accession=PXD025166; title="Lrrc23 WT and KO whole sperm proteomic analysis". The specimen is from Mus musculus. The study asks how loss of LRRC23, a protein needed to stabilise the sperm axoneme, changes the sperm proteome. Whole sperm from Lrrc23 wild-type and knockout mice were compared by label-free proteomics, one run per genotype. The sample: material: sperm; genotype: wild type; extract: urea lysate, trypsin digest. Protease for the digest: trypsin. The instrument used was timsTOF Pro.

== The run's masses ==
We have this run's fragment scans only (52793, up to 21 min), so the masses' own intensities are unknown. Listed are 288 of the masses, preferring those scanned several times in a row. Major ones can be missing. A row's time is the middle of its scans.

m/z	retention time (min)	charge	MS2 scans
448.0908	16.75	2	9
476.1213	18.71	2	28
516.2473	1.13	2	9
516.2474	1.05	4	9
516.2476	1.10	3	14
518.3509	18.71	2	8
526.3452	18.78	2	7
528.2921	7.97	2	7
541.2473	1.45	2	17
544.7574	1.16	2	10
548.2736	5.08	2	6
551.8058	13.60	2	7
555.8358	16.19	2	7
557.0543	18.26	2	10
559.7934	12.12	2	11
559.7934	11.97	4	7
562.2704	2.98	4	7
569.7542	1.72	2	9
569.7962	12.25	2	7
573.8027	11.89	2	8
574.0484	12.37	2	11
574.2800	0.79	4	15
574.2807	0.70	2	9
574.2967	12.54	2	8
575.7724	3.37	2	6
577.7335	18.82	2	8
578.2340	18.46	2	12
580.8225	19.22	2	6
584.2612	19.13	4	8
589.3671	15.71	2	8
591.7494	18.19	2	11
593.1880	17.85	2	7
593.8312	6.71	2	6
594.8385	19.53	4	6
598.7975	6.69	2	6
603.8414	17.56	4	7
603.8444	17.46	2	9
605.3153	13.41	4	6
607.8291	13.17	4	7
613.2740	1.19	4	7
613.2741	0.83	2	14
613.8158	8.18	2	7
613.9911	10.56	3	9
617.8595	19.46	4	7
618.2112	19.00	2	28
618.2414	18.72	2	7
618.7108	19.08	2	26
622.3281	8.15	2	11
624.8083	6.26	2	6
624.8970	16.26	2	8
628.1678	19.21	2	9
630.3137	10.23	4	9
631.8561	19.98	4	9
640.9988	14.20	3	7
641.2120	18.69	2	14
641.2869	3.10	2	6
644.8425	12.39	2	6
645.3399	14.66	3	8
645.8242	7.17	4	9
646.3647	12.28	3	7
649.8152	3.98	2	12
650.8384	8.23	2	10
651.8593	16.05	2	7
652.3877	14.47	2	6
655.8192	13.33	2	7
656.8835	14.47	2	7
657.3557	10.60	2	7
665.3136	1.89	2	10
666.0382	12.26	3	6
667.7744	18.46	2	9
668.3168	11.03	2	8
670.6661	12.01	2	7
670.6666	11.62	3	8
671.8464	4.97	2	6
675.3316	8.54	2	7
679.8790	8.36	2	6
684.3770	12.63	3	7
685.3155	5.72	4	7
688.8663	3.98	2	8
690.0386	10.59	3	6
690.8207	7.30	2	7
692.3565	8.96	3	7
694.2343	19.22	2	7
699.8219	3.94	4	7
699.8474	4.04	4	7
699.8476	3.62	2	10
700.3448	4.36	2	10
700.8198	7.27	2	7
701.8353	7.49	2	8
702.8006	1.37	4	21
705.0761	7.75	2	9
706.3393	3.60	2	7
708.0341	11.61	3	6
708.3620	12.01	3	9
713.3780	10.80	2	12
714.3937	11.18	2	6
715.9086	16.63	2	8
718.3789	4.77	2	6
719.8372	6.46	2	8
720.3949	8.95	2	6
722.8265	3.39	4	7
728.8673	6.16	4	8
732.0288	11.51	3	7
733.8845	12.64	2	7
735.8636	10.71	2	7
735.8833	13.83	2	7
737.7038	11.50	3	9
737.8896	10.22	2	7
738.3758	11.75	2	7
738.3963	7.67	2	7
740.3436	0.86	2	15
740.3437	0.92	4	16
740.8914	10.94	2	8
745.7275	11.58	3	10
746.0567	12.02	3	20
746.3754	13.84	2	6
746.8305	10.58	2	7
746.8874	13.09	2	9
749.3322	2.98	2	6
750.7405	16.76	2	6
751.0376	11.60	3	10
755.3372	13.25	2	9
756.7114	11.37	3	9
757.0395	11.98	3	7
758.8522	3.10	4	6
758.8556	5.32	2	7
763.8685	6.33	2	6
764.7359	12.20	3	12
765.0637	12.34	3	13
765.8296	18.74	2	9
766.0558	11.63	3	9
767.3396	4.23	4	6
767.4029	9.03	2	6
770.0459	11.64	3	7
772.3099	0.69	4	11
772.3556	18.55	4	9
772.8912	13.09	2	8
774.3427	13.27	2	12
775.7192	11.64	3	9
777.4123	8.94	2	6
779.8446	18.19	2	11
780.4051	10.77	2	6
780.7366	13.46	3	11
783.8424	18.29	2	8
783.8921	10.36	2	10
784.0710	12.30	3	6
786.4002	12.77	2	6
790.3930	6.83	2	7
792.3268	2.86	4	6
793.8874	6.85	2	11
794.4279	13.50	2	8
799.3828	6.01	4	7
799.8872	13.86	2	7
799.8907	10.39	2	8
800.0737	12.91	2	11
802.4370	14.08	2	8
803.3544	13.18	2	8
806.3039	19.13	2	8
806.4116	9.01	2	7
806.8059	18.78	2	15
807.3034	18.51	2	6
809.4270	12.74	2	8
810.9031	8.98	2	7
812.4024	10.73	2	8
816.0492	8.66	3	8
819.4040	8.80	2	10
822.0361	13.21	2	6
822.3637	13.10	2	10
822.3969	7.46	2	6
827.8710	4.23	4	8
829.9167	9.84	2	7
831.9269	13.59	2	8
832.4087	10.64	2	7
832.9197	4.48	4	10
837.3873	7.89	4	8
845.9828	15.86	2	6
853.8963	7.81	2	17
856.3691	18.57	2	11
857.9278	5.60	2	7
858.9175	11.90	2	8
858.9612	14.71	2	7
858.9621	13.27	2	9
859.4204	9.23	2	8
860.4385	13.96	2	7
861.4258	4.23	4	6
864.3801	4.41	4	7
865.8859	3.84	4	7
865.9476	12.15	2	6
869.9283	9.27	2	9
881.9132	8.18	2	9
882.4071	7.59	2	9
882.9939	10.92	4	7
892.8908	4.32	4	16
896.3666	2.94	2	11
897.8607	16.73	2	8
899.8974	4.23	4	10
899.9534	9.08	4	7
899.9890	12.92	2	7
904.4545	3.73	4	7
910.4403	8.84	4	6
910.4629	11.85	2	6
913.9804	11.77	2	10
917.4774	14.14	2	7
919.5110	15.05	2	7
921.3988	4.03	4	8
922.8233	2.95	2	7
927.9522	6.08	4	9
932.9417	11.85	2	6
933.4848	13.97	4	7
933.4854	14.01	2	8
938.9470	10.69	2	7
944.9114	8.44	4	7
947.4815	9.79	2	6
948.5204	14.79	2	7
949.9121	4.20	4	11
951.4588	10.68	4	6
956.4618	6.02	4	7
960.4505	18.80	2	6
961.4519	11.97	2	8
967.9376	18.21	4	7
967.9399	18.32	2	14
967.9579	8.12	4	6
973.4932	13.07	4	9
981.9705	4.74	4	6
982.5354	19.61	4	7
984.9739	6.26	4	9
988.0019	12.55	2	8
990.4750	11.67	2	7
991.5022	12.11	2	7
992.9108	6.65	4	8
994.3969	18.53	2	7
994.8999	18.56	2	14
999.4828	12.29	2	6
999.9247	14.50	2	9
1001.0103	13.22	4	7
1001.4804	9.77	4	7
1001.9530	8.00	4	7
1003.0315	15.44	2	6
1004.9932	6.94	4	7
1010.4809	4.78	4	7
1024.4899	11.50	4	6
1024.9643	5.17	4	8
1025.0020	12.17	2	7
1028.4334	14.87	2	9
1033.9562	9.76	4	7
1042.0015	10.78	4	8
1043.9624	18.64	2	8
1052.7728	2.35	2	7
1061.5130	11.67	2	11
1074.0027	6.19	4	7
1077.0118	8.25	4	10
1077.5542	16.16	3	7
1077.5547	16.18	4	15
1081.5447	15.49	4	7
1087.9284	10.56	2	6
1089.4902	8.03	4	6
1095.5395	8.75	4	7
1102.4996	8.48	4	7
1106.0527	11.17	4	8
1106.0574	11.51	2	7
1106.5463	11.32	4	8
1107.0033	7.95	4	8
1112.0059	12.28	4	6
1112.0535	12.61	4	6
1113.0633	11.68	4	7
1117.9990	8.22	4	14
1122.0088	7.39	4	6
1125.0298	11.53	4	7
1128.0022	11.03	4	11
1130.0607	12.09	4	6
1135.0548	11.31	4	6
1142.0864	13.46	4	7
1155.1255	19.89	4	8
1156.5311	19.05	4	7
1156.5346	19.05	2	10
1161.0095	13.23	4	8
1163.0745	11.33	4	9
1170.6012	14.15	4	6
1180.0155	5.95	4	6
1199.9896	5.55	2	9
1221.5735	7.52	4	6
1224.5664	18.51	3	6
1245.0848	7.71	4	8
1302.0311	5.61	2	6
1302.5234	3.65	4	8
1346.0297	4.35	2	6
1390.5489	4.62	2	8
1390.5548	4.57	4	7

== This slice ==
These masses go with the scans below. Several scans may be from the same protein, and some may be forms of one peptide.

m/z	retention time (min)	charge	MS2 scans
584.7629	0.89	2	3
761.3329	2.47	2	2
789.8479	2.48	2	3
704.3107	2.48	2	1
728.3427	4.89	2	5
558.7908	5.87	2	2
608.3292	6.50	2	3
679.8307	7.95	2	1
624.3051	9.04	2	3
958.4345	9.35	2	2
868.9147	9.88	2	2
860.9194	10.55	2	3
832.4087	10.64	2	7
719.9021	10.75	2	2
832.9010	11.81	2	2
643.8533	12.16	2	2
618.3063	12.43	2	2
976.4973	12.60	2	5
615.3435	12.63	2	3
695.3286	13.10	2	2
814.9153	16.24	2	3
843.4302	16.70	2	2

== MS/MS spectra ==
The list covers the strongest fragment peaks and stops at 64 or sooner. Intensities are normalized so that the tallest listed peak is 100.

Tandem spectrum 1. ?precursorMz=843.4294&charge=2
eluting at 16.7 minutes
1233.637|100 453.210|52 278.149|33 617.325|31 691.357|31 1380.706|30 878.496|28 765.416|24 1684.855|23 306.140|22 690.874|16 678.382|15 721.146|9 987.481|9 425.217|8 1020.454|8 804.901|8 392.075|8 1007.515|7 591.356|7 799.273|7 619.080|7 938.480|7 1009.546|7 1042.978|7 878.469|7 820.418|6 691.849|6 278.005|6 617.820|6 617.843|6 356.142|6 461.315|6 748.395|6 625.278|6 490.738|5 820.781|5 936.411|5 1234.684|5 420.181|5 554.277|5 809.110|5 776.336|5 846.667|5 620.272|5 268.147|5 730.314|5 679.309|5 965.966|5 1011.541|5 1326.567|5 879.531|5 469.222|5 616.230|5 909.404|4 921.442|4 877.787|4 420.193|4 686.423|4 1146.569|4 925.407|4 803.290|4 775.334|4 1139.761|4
Leading candidate: [+57.0215]-TFFPEEISSMVLTK (70%); else anything else (30%)
Source protein: Heat shock-related 70 kDa protein 2 (Hspa2, P17156), if the peptide is right
Marked peaks: 1233.64: y11, 453.21: b3, 278.15: a2, 617.33: y11^2, 1380.71: y12, 878.50: y8, 765.42: y7, 306.14: b2, 678.38: y6, 425.22: a3, 591.36: y5, 356.14: int. PEE, 748.40: y7-NH3, 679.31: b5, 921.44: b7

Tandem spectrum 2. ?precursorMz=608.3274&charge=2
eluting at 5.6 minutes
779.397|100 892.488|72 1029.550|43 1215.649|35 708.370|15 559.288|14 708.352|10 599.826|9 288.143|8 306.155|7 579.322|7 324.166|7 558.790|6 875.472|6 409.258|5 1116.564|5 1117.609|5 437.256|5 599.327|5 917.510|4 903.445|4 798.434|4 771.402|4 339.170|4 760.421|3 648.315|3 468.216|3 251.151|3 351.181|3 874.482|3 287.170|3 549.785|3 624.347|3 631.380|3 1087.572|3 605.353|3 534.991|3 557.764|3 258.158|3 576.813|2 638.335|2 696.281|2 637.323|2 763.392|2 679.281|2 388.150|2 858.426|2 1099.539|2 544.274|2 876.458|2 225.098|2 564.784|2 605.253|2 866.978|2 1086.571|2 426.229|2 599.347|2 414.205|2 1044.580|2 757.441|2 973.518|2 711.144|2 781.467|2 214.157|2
Leading candidate: VSHLAEEFKR (99%)
Source protein: Heat shock-related 70 kDa protein 2 (Hspa2, P17156)
Marked peaks: 779.40: y6, 892.49: y7, 1029.55: y8, 1215.65: parent, 708.37: y5, 599.83: parent-NH3^2, 306.16: b3-H2O, 579.32: y4, 324.17: b3, 558.79: y9^2, 875.47: y7-NH3, 1116.56: y9, 437.26: b4, 599.33: parent-H2O^2, 251.15: int. HL, 874.48: y7-H2O, 549.79: y9-H2O^2, 637.32: b6, 1099.54: y9-NH3, 225.10: int. SH

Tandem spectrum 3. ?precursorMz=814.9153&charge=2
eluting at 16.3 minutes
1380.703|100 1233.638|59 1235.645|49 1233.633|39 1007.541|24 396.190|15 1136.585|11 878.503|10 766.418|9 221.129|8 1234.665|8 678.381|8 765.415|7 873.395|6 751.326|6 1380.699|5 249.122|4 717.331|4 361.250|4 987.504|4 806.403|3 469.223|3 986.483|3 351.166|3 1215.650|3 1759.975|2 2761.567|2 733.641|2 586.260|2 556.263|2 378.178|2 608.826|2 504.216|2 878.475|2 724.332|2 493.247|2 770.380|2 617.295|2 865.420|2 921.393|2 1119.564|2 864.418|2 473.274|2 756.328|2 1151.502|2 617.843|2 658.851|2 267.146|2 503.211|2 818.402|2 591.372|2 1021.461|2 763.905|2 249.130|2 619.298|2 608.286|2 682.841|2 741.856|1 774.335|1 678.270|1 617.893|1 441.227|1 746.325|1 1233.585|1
Leading candidate: TFFPEEISSMVLTK (99%)
Source protein: Heat shock-related 70 kDa protein 2 (Hspa2, P17156)
Marked peaks: 1380.70: y12, 1233.64: y11, 1007.54: y9, 396.19: b3, 1136.59: y10, 878.50: y8, 221.13: a2, 678.38: y6, 765.42: y7, 751.33: b6, 249.12: b2, 806.40: parent-NH3^2, 556.26: int. PEEIS, 378.18: b3-H2O, 493.25: b4, 865.42: b7+i, 1119.56: y10-NH3, 864.42: b7, 1151.50: b10-H2O, 503.21: int. FPEE

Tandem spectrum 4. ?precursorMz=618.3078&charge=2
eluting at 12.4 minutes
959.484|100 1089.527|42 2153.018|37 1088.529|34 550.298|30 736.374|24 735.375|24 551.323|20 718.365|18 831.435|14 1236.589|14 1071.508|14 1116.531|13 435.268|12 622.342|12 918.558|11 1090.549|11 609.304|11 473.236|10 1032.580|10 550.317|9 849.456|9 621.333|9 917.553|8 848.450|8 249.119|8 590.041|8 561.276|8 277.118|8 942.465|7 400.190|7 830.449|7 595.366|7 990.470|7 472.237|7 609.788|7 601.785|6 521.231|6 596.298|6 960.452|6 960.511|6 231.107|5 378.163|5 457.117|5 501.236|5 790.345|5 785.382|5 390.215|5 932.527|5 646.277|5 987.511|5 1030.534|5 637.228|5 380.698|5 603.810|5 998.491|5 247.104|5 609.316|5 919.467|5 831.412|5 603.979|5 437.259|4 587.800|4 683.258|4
Leading candidate: FEE[-18.0106]LNADLFR (90%)
Source protein: Heat shock-related 70 kDa protein 2 (Hspa2, P17156) (or a close relative)
Marked peaks: 959.48: y8, 1089.53: y9+i, 1088.53: y9, 550.30: y4, 735.38: y6, 831.44: y7-NH3, 1071.51: y9-NH3, 435.27: y3, 609.30: parent-H2O^2, 473.24: a4, 621.33: y5, 848.45: y7, 249.12: a2, 277.12: b2, 942.47: y8-NH3, 830.45: y7-H2O, 609.79: parent-NH3^2, 501.24: b4

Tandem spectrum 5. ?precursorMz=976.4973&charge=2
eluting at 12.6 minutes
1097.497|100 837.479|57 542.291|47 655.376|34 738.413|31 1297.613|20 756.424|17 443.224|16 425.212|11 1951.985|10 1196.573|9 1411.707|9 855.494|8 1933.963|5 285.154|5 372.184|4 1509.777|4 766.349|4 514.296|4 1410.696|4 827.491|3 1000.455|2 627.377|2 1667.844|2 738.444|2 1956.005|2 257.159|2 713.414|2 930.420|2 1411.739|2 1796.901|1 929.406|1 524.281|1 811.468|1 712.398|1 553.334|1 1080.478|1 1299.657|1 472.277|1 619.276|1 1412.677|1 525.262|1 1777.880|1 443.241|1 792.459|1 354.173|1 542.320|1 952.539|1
Leading candidate: [+57.0215]-VQSAVITVPAYFNDSQR (75%); else anything else (25%)
Source protein: Heat shock-related 70 kDa protein 2 (Hspa2, P17156), if the peptide is right
Marked peaks: 1097.50: y9, 837.48: b8-H2O, 542.29: b5, 655.38: b6, 738.41: b7-H2O, 1297.61: y11, 756.42: b7, 443.22: b4, 425.21: b4-H2O, 1951.99: parent, 1196.57: y10, 855.49: b8, 285.15: b2, 372.18: b3, 1509.78: y13, 766.35: y6, 514.30: a5, 1410.70: y12, 827.49: a8, 1000.46: y8, 627.38: a6, 1667.84: y15, 257.16: a2, 929.41: y7, 524.28: b5-H2O, 1080.48: y9-NH3, 619.28: y5, 525.26: b5-NH3, 1777.88: b16, 354.17: b3-H2O, 952.54: b9

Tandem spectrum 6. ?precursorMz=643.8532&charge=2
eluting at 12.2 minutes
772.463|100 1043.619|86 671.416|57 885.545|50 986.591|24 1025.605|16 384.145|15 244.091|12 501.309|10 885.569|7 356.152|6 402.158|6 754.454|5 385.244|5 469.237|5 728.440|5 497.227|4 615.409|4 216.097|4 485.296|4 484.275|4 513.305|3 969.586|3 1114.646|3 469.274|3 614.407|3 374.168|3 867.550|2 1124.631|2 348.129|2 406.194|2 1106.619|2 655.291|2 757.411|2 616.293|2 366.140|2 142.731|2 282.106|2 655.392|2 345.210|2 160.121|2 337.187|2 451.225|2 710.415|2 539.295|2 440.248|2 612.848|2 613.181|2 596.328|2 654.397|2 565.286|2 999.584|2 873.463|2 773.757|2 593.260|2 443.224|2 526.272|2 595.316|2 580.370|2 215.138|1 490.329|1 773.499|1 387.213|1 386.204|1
Leading candidate: [+57.0215]-DAGTITGLNVLR (75%); else D[+57.0215]AGTITGLNVLR (15%)
The site of the modification is ambiguous.
Source protein: Heat shock-related 70 kDa protein 2 (Hspa2, P17156)
Marked peaks under the best match: 772.46: y7, 1043.62: y10, 671.42: y6, 885.55: y8, 986.59: y9, 1025.61: y10-H2O, 384.15: b4-H2O, 244.09: b2, 501.31: y4, 402.16: b4, 754.45: y7-H2O, 385.24: int. ITGL, 497.23: b5-H2O, 216.10: a2, 513.31: y10-H2O^2, 1114.65: y11, 655.29: b7-H2O, 616.29: b6, 654.40: y6-NH3, 215.14: int. TI

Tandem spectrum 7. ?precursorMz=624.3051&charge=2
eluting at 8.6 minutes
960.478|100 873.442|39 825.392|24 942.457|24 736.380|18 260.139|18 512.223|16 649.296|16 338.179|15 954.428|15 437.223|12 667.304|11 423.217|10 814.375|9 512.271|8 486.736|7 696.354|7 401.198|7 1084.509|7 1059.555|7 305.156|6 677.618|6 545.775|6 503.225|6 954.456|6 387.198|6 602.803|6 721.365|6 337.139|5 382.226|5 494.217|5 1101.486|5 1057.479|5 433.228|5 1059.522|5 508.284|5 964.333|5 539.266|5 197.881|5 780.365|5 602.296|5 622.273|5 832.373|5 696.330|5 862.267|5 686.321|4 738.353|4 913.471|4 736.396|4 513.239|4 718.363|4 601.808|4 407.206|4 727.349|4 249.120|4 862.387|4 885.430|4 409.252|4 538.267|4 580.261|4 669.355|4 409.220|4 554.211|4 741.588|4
Leading candidate: [+57.0215]-MVSHLAEEFK (75%); else M[+57.0215]VSHLAEEFK (10%)
The site of the modification is ambiguous.
Source protein: Heat shock-related 70 kDa protein 2 (Hspa2, P17156)
Marked peaks under the best match: 960.48: y8, 873.44: y7, 825.39: b7, 942.46: y8-H2O, 736.38: y6, 260.14: a2, 512.22: b4, 338.18: int. SHL, 954.43: b8, 437.22: y7^2, 423.22: y3, 696.35: b6, 1059.56: y9, 494.22: b4-H2O, 1101.49: b9, 718.36: y6-H2O

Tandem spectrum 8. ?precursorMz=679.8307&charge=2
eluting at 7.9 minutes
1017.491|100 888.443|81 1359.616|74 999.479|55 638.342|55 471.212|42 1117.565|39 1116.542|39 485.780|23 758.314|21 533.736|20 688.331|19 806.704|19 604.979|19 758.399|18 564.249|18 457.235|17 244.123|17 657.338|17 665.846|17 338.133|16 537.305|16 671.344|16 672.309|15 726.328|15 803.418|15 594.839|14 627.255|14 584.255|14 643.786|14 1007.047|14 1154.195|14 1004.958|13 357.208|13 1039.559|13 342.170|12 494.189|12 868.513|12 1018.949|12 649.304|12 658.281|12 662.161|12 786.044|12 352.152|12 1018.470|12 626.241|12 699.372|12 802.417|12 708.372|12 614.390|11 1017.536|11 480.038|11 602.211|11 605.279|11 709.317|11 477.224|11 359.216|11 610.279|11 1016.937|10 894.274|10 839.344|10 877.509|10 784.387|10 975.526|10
Leading candidate: [+57.0215]-NAVESYTYNIK (75%); else anything else (25%)
Source protein: Heat shock-related 70 kDa protein 2 (Hspa2, P17156), if the peptide is right
Marked peaks: 1017.49: y8, 888.44: y7, 999.48: y8-H2O, 638.34: y5, 471.21: b4, 1116.54: y9, 537.31: y4, 357.21: y3-NH3, 342.17: b3, 784.39: y6-NH3

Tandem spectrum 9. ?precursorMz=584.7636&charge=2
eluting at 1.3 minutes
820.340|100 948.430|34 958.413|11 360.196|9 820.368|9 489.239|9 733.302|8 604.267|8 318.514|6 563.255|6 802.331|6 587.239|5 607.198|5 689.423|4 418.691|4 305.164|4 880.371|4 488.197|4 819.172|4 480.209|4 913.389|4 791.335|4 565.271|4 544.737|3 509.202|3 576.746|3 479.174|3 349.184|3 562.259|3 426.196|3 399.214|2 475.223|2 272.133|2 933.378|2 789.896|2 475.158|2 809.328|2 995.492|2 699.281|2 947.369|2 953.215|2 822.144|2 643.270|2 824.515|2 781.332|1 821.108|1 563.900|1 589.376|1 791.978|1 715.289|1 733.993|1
Leading candidate: [+57.0215]-YKSEDEANR (85%); else anything else (15%)
Source protein: Heat shock-related 70 kDa protein 2 (Hspa2, P17156)
Marked peaks: 820.34: y7, 948.43: y8, 360.20: y3, 489.24: y4, 733.30: y6, 604.27: y5, 802.33: y7-H2O, 587.24: y5-NH3, 880.37: b7, 565.27: b4, 349.18: b2, 272.13: y2-NH3, 809.33: b6, 781.33: a6, 715.29: y6-H2O

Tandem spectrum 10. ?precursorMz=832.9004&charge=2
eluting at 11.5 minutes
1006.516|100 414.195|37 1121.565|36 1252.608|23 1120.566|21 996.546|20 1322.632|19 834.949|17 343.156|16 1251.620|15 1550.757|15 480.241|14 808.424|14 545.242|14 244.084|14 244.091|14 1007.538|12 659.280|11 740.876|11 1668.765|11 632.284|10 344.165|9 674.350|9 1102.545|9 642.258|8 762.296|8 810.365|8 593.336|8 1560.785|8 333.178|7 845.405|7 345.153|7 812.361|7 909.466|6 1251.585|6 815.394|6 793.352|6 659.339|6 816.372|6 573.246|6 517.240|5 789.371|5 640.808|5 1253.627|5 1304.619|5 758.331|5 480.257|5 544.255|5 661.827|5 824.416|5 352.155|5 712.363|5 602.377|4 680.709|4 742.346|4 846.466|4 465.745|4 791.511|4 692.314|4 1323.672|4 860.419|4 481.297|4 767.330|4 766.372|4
Leading candidate: N[+0.9840]QVAMNPTNTIFDAK (80%); else NQ[+0.9840]VAMNPTNTIFDAK (20%)
The site of the modification is ambiguous.
Source protein: Heat shock-related 70 kDa protein 2 (Hspa2, P17156)
Marked peaks under the best match: 1006.52: y9, 414.20: b4, 1120.57: y10, 1322.63: y12, 343.16: b3, 1251.62: y11, 480.24: y4, 808.42: y7, 545.24: b5, 244.09: b2, 659.28: b6, 674.35: int. PTNTIF, 1102.55: y10-H2O, 642.26: b6-NH3, 593.34: y5, 333.18: y3, 909.47: y8, 517.24: a5, 1304.62: y12-H2O, 661.83: y12^2, 766.37: y14-H2O^2

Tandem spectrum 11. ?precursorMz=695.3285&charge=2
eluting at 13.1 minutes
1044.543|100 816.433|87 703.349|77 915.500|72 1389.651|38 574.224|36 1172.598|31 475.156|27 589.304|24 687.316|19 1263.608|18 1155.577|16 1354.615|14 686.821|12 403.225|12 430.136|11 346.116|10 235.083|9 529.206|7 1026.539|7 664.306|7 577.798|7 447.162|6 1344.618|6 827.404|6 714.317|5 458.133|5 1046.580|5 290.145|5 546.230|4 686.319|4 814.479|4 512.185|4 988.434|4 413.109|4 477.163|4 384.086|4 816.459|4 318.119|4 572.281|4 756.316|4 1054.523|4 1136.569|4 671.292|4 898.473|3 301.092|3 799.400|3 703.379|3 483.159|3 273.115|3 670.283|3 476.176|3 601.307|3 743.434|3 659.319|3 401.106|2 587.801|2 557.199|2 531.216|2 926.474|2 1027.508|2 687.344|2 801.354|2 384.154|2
Leading candidate: [+57.0215]-C[+57.0215]QEVINWLDR (90%)
Source protein: Heat shock-related 70 kDa protein 2 (Hspa2, P17156)
Marked peaks: 1044.54: y8, 816.43: y6, 703.35: y5, 915.50: y7, 1389.65: parent, 574.22: b4, 1172.60: y9, 475.16: b3, 589.30: y4, 687.32: b5, 1155.58: y9-NH3, 686.82: parent-NH3^2, 403.23: y3, 346.12: b2, 1026.54: y8-H2O, 577.80: y9-H2O^2, 447.16: a3, 458.13: b3-NH3, 290.15: y2, 546.23: a4, 686.32: parent-H2O^2, 318.12: a2, 572.28: y4-NH3, 898.47: y7-NH3, 799.40: y6-NH3, 273.12: y2-NH3, 670.28: b5-NH3, 659.32: a5, 557.20: b4-NH3, 1027.51: y8-NH3, 801.35: b6

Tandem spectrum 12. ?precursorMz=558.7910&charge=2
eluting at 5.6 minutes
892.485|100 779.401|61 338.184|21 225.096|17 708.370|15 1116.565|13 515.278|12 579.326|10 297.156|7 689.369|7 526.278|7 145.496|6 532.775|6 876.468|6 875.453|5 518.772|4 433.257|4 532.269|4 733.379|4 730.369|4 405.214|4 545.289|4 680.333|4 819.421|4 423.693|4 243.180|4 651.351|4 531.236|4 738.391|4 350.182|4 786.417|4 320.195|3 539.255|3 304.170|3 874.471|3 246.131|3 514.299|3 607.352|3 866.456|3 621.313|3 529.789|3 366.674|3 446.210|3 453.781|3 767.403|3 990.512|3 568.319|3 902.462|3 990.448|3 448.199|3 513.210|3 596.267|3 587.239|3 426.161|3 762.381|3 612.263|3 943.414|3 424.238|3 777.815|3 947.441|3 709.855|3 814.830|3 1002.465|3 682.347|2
Against scan 2, this peptide measures about 99.07 Da lighter. The peaks in common include that scan's y4, y5, y6 and y7. Moved by the same mass: that scan's b3 to 225.10 (b2 here), b4 to 338.18 (b3 here).
Leading candidate: SHLAEEFKR (99%)
Source protein: Heat shock-related 70 kDa protein 2 (Hspa2, P17156)
Marked peaks: 892.49: y7, 779.40: y6, 338.18: b3, 225.10: b2, 708.37: y5, 515.28: y8^2, 579.33: y4, 875.45: y7-NH3, 433.26: y3-NH3, 405.21: int. EFK, 874.47: y7-H2O, 762.38: y6-NH3

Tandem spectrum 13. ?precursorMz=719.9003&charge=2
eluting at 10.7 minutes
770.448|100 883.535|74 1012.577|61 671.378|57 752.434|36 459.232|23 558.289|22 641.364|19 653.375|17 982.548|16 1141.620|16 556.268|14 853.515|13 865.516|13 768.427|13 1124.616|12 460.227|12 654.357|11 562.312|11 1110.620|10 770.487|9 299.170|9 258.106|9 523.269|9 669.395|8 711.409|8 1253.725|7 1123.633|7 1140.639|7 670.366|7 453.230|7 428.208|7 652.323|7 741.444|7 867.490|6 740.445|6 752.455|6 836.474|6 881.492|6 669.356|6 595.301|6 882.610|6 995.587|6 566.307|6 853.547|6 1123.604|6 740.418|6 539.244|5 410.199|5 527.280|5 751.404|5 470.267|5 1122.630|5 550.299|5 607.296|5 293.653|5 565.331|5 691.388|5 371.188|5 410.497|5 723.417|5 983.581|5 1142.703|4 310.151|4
Leading candidate: GQIQEIVLVGGST[-18.0106]R (55%); else GQIQEIVLVGGS[-18.0106]TR (35%); else anything else (10%)
The site of the modification is ambiguous.
Source protein: Heat shock-related 70 kDa protein 2 (Hspa2, P17156)
Marked peaks under the best match: 770.45: y8, 883.54: y9, 1012.58: y10, 671.38: y7, 752.43: y8-H2O, 459.23: y5, 558.29: y6, 641.36: a6, 653.38: y7-H2O, 556.27: b5, 853.52: a8, 865.52: y9-H2O, 768.43: b7, 654.36: y7-NH3, 562.31: y11-NH3^2, 299.17: b3, 258.11: int. QE, 1253.73: y12, 1140.64: y11, 652.32: b6-NH3, 881.49: b8, 669.36: b6, 1123.60: y11-NH3, 539.24: b5-NH3, 410.20: b4-NH3, 751.40: b7-NH3, 1122.63: y11-H2O, 691.39: y13^2

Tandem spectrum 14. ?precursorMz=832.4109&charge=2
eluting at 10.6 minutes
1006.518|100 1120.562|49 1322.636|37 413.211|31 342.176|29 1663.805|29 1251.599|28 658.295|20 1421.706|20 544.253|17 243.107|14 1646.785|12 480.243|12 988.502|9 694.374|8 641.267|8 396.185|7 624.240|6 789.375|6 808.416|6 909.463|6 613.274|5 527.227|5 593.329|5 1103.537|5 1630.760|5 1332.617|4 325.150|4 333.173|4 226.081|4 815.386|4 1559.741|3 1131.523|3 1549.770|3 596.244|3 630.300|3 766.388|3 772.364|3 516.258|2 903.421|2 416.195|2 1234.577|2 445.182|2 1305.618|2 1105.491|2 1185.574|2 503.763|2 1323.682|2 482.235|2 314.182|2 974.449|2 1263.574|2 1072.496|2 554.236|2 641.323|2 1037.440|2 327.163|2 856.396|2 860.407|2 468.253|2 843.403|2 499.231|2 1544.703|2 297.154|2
Leading candidate: NQVAMNPTNTIFDAK (99%)
Source protein: Heat shock-related 70 kDa protein 2 (Hspa2, P17156)
Marked peaks: 1006.52: y9, 1120.56: y10, 1322.64: y12, 413.21: b4, 342.18: b3, 1663.81: parent, 1251.60: y11, 658.30: b6, 1421.71: y13, 544.25: b5, 243.11: b2, 480.24: y4, 988.50: y9-H2O, 694.37: y6, 641.27: b6-NH3, 396.19: b4-NH3, 808.42: y7, 909.46: y8, 527.23: b5-NH3, 593.33: y5, 1103.54: y10-NH3, 325.15: b3-NH3, 333.17: y3, 226.08: b2-NH3, 1549.77: y14, 630.30: a6, 516.26: a5, 416.20: int. VAMN, 1234.58: y11-NH3, 1305.62: y12-NH3, 503.76: y9^2, 314.18: a3, 856.40: b8

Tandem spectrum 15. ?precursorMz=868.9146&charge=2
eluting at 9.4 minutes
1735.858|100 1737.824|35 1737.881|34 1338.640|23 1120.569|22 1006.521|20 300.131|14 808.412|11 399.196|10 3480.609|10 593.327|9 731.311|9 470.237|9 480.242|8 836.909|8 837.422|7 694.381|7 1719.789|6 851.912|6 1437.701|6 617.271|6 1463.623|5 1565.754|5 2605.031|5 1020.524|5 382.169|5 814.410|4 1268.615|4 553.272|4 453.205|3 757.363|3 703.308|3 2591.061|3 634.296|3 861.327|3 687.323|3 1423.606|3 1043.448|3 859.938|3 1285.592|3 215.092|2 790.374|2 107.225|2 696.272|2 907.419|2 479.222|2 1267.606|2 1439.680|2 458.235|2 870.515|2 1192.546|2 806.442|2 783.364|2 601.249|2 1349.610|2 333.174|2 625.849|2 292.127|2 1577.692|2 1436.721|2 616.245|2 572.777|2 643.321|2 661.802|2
Relative to scan 14, the neutral mass is about 73.01 Da heavier. Shared peaks include that scan's y3, y4, y5, y6, y7, y9 and y10. Moved by the same mass: scan 14's b5 to 617.27, b6 to 731.31.
Leading candidate: [+57.0215]-NQVAM[+15.9949]NPTNTIFDAK (85%); else anything else (15%)
Source protein: Heat shock-related 70 kDa protein 2 (Hspa2, P17156)
Marked peaks: 1338.64: y12, 1120.57: y10, 1006.52: y9, 300.13: b2, 808.41: y7, 399.20: b3, 593.33: y5, 731.31: b6, 470.24: b4, 480.24: y4, 694.38: y6, 1437.70: y13, 617.27: b5, 1565.75: y14, 382.17: b3-NH3, 553.27: b5-CH4SO, 453.21: b4-NH3, 634.30: y11^2, 1043.45: b9, 1267.61: y11, 333.17: y3

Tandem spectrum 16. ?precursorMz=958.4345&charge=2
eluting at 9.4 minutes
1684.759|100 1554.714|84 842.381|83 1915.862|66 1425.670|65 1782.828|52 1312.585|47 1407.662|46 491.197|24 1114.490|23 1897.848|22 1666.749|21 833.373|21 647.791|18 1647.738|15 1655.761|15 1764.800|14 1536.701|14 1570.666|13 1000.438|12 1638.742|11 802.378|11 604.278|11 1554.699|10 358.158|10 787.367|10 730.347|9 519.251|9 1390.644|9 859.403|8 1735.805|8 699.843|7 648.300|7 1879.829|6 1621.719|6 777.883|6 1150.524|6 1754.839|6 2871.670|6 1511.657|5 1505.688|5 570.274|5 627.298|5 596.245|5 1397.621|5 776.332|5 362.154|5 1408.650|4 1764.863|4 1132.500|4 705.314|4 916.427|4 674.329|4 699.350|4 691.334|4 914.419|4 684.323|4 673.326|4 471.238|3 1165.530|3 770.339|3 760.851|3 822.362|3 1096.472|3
Leading candidate: LYQGGPGGGGS[-18.0106]SGGPTIEEVD (45%); else LYQGGPGGGGSS[-18.0106]GGPTIEEVD (45%)
The site of the modification is ambiguous.
Source protein: Heat shock-related 70 kDa protein 2 (Hspa2, P17156)
Marked peaks under the best match: 1554.71: b18, 1915.86: parent, 1425.67: b17, 1782.83: b20, 1312.59: b16, 1407.66: b17-H2O, 491.20: y4, 1114.49: b14, 1666.75: b19-NH3, 1764.80: b20-H2O, 1536.70: b18-H2O, 1000.44: b12, 802.38: y7, 604.28: y5, 358.16: int. EEV, 787.37: b9, 730.35: b8, 519.25: b5, 859.40: y8, 1621.72: y19-H2O, 1511.66: y18, 570.27: int. PTIEE, 1397.62: y16, 362.15: y3, 1408.65: b17-NH3, 916.43: y9, 673.33: b7, 770.34: b9-NH3, 1096.47: b14-H2O

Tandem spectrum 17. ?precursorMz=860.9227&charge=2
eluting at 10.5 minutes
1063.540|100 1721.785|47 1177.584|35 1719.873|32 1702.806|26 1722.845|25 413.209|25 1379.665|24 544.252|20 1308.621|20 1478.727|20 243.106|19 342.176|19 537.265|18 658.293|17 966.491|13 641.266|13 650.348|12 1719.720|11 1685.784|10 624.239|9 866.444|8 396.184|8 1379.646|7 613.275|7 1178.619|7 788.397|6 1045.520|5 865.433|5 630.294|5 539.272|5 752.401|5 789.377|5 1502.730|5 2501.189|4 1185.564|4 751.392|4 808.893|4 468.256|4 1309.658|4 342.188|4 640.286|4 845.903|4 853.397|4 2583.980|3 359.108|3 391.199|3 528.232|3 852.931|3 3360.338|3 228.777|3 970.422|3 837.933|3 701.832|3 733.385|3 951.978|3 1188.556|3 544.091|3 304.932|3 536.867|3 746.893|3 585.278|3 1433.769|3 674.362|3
Relative to scan 14, this peptide measures about 57.02 Da heavier. Recurring here: that scan's b2, b3, b4, b5 and b6. Moved by the same mass: scan 14's y4 to 537.27, y5 to 650.35, y6 to 751.39, y7 to 865.43, y8 to 966.49.
Leading candidate: NQVAMNPTNTIFD[+57.0215]AK (70%); else anything else (30%)
Source protein: Heat shock-related 70 kDa protein 2 (Hspa2, P17156), if the peptide is right
Marked peaks: 1063.54: y9, 1177.58: y10, 413.21: b4, 1379.67: y12, 544.25: b5, 1308.62: y11, 1478.73: y13, 243.11: b2, 342.18: b3, 537.27: y4, 658.29: b6, 966.49: y8, 641.27: b6-NH3, 650.35: y5, 396.18: b4-NH3, 1045.52: y9-H2O, 865.43: y7, 751.39: y6, 640.29: b6-H2O, 970.42: b9, 733.39: y6-H2O

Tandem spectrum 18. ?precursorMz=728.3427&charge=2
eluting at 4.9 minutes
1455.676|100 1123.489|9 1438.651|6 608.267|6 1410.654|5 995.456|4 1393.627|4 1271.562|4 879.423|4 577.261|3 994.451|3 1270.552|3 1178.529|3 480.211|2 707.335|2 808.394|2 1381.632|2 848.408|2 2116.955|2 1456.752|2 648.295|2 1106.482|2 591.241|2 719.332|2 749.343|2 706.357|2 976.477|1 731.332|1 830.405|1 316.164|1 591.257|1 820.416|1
Leading candidate: [+57.0215]-KFEDATVQSDMK (80%); else K[+57.0215]FEDATVQSDMK (10%)
The site of the modification is ambiguous.
Source protein: Heat shock-related 70 kDa protein 2 (Hspa2, P17156)
Marked peaks under the best match: 1455.68: parent, 1123.49: y10, 608.27: y5, 1271.56: y11+i, 879.42: y8, 577.26: b4, 994.45: y9, 1270.55: y11, 1178.53: b10, 480.21: y4, 707.34: y6, 808.39: y7, 848.41: b7, 648.30: b5, 591.24: y5-NH3, 719.33: parent-H2O^2, 749.34: b6, 976.48: b8, 731.33: b6-H2O, 830.41: b7-H2O, 316.16: b2-NH3, 820.42: a7

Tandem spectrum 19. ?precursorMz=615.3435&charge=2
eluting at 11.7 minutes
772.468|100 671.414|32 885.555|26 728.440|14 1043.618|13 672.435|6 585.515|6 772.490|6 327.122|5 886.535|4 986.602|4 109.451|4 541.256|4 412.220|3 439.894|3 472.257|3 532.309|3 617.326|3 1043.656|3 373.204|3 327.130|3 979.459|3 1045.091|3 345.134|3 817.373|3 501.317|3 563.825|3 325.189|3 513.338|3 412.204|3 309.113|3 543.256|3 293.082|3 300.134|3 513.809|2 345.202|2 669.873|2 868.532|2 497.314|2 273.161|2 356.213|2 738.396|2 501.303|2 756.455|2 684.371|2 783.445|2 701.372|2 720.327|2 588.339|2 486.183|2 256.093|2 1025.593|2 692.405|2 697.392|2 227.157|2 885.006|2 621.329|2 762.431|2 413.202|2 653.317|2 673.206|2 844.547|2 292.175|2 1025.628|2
Leading candidate: DAGTITGLNVLR (99%)
Source protein: Heat shock-related 70 kDa protein 2 (Hspa2, P17156)
Marked peaks: 772.47: y7, 671.41: y6, 885.56: y8, 1043.62: y10, 986.60: y9, 541.26: b6-H2O, 327.13: b4-H2O, 345.13: b4, 501.32: y4, 513.81: y10-NH3^2, 868.53: y8-NH3, 1025.63: y10-H2O

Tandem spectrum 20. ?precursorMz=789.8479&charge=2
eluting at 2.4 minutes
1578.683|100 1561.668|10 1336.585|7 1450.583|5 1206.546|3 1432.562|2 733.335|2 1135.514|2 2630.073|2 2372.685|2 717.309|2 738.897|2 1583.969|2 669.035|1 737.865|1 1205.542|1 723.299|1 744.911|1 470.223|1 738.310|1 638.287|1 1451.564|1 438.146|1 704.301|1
Leading candidate: NQMAEKDEYEH[+57.0215]K (10%); else NQMAE[+57.0215]KDEYEHK (5%); else NQMAEKD[+57.0215]EYEHK (5%); else NQMAEKDE[+57.0215]YEHK (5%); else anything else (75%)
The site of the modification is ambiguous.
Source protein: Heat shock-related 70 kDa protein 2 (Hspa2, P17156), if the peptide is right
Marked peaks under the best match: 1578.68: parent, 1336.59: y10, 1432.56: b11, 1205.54: y9

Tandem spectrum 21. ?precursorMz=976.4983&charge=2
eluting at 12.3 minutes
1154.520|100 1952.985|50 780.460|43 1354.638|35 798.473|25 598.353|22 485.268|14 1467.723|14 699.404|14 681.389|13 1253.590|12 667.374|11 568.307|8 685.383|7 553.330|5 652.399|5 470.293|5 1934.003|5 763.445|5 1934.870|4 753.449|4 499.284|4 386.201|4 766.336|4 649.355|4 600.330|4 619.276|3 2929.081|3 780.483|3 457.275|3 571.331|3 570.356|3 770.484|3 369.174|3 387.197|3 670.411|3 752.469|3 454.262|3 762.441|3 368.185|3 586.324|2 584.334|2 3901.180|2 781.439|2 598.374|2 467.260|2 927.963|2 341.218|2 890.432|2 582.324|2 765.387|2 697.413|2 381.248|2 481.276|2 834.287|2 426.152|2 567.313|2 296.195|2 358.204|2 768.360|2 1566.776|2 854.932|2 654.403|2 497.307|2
Leading candidate: not identified

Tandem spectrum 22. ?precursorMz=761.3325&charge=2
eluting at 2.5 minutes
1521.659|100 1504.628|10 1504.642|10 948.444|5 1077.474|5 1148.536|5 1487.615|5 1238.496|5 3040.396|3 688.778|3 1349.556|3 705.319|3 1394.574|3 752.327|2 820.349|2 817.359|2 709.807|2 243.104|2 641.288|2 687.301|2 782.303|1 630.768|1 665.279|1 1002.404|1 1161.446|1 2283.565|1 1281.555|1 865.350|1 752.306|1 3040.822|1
Leading candidate: NQMAEKDEYEHK (99%)
Source protein: Heat shock-related 70 kDa protein 2 (Hspa2, P17156)
Marked peaks: 1521.66: parent, 948.44: y7, 1077.47: y8, 1148.54: y9, 1238.50: b10, 705.32: y5, 752.33: parent-H2O^2, 820.35: y6, 817.36: b7, 687.30: y5-H2O

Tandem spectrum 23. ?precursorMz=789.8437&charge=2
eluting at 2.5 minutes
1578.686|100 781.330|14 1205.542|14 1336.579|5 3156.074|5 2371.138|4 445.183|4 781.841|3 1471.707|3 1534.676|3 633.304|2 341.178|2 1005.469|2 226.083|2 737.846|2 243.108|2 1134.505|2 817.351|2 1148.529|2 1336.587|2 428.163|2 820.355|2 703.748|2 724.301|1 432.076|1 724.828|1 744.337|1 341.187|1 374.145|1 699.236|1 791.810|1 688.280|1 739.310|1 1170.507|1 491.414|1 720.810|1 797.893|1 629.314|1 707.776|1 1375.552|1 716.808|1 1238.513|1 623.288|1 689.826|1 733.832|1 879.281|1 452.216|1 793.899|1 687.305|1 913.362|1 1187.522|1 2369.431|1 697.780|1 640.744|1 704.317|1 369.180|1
Leading candidate: no peptide assigned

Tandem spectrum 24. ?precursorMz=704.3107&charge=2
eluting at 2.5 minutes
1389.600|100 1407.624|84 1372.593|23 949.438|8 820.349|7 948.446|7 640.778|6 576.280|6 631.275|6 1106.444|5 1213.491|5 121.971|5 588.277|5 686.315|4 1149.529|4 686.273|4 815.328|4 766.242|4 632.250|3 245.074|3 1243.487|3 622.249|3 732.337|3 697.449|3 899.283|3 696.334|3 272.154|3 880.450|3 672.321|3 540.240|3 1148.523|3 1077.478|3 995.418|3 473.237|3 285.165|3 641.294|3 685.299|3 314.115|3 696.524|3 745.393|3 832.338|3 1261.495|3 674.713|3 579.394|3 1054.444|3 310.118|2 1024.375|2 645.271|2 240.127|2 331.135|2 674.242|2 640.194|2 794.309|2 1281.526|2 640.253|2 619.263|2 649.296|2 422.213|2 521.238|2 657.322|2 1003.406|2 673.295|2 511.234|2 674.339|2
Relative to scan 22, the neutral mass is about 114.04 Da lighter. The peaks in common include that scan's y6, y7, y8 and y9.
Leading candidate: QMAEKDEYEHK (99%)
Source protein: Heat shock-related 70 kDa protein 2 (Hspa2, P17156)
Marked peaks: 1407.62: parent, 820.35: y6, 948.45: y7, 576.28: y4, 631.28: y10-H2O^2, 1106.44: b9-H2O, 588.28: b5, 686.27: b6-NH3, 815.33: b7-NH3, 1243.49: b10-H2O, 622.25: b10-H2O^2, 1148.52: y9, 1077.48: y8, 995.42: b8, 685.30: b6-H2O, 314.12: b3-NH3, 832.34: b7, 1261.50: b10

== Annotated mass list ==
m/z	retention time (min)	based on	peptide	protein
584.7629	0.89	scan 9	[+57.0215]-YKSEDEANR	Hspa2
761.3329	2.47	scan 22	NQMAEKDEYEHK	Hspa2
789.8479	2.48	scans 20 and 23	NQMAEKDEYEH[+57.0215]K (only a guess)	Hspa2, if the peptide is right
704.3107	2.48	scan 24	QMAEKDEYEHK	Hspa2
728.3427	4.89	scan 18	[+57.0215]-KFEDATVQSDMK (site uncertain)	Hspa2
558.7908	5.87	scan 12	SHLAEEFKR	Hspa2
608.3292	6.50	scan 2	VSHLAEEFKR	Hspa2
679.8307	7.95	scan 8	[+57.0215]-NAVESYTYNIK (uncertain)	Hspa2, if the peptide is right
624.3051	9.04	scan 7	[+57.0215]-MVSHLAEEFK (site uncertain)	Hspa2
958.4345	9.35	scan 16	LYQGGPGGGGS[-18.0106]SGGPTIEEVD (site uncertain)	Hspa2
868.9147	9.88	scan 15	[+57.0215]-NQVAM[+15.9949]NPTNTIFDAK	Hspa2
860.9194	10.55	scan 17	NQVAMNPTNTIFD[+57.0215]AK (uncertain)	Hspa2, if the peptide is right
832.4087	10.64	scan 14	NQVAMNPTNTIFDAK	Hspa2
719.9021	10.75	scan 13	GQIQEIVLVGGST[-18.0106]R (site uncertain)	Hspa2
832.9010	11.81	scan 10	N[+0.9840]QVAMNPTNTIFDAK (site uncertain)	Hspa2
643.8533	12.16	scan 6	[+57.0215]-DAGTITGLNVLR (site uncertain)	Hspa2
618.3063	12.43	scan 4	FEE[-18.0106]LNADLFR	Hspa2 (or a close relative)
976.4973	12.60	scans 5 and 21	[+57.0215]-VQSAVITVPAYFNDSQR (uncertain)	Hspa2, if the peptide is right
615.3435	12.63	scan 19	DAGTITGLNVLR	Hspa2
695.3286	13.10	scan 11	[+57.0215]-C[+57.0215]QEVINWLDR	Hspa2
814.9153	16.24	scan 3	TFFPEEISSMVLTK	Hspa2
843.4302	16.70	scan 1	[+57.0215]-TFFPEEISSMVLTK (uncertain)	Hspa2, if the peptide is right

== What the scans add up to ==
- Scans 2, 3, 4, 6, 7, 9, 10, 11, 12, 13, 14, 15, 16, 18, 19, 22 and 24: 14 peptides of Heat shock-related 70 kDa protein 2 (Hspa2, P17156). These scans cover residues 58-72, 78-89, 114-127, 161-172, 240-250, 305-314, 332-345, 528-536, 577-598 and 613-633 of its 633 residues. 1 of the peptides could also come from a close relative. Scans 1, 5, 8, 17 and 20 may belong here too.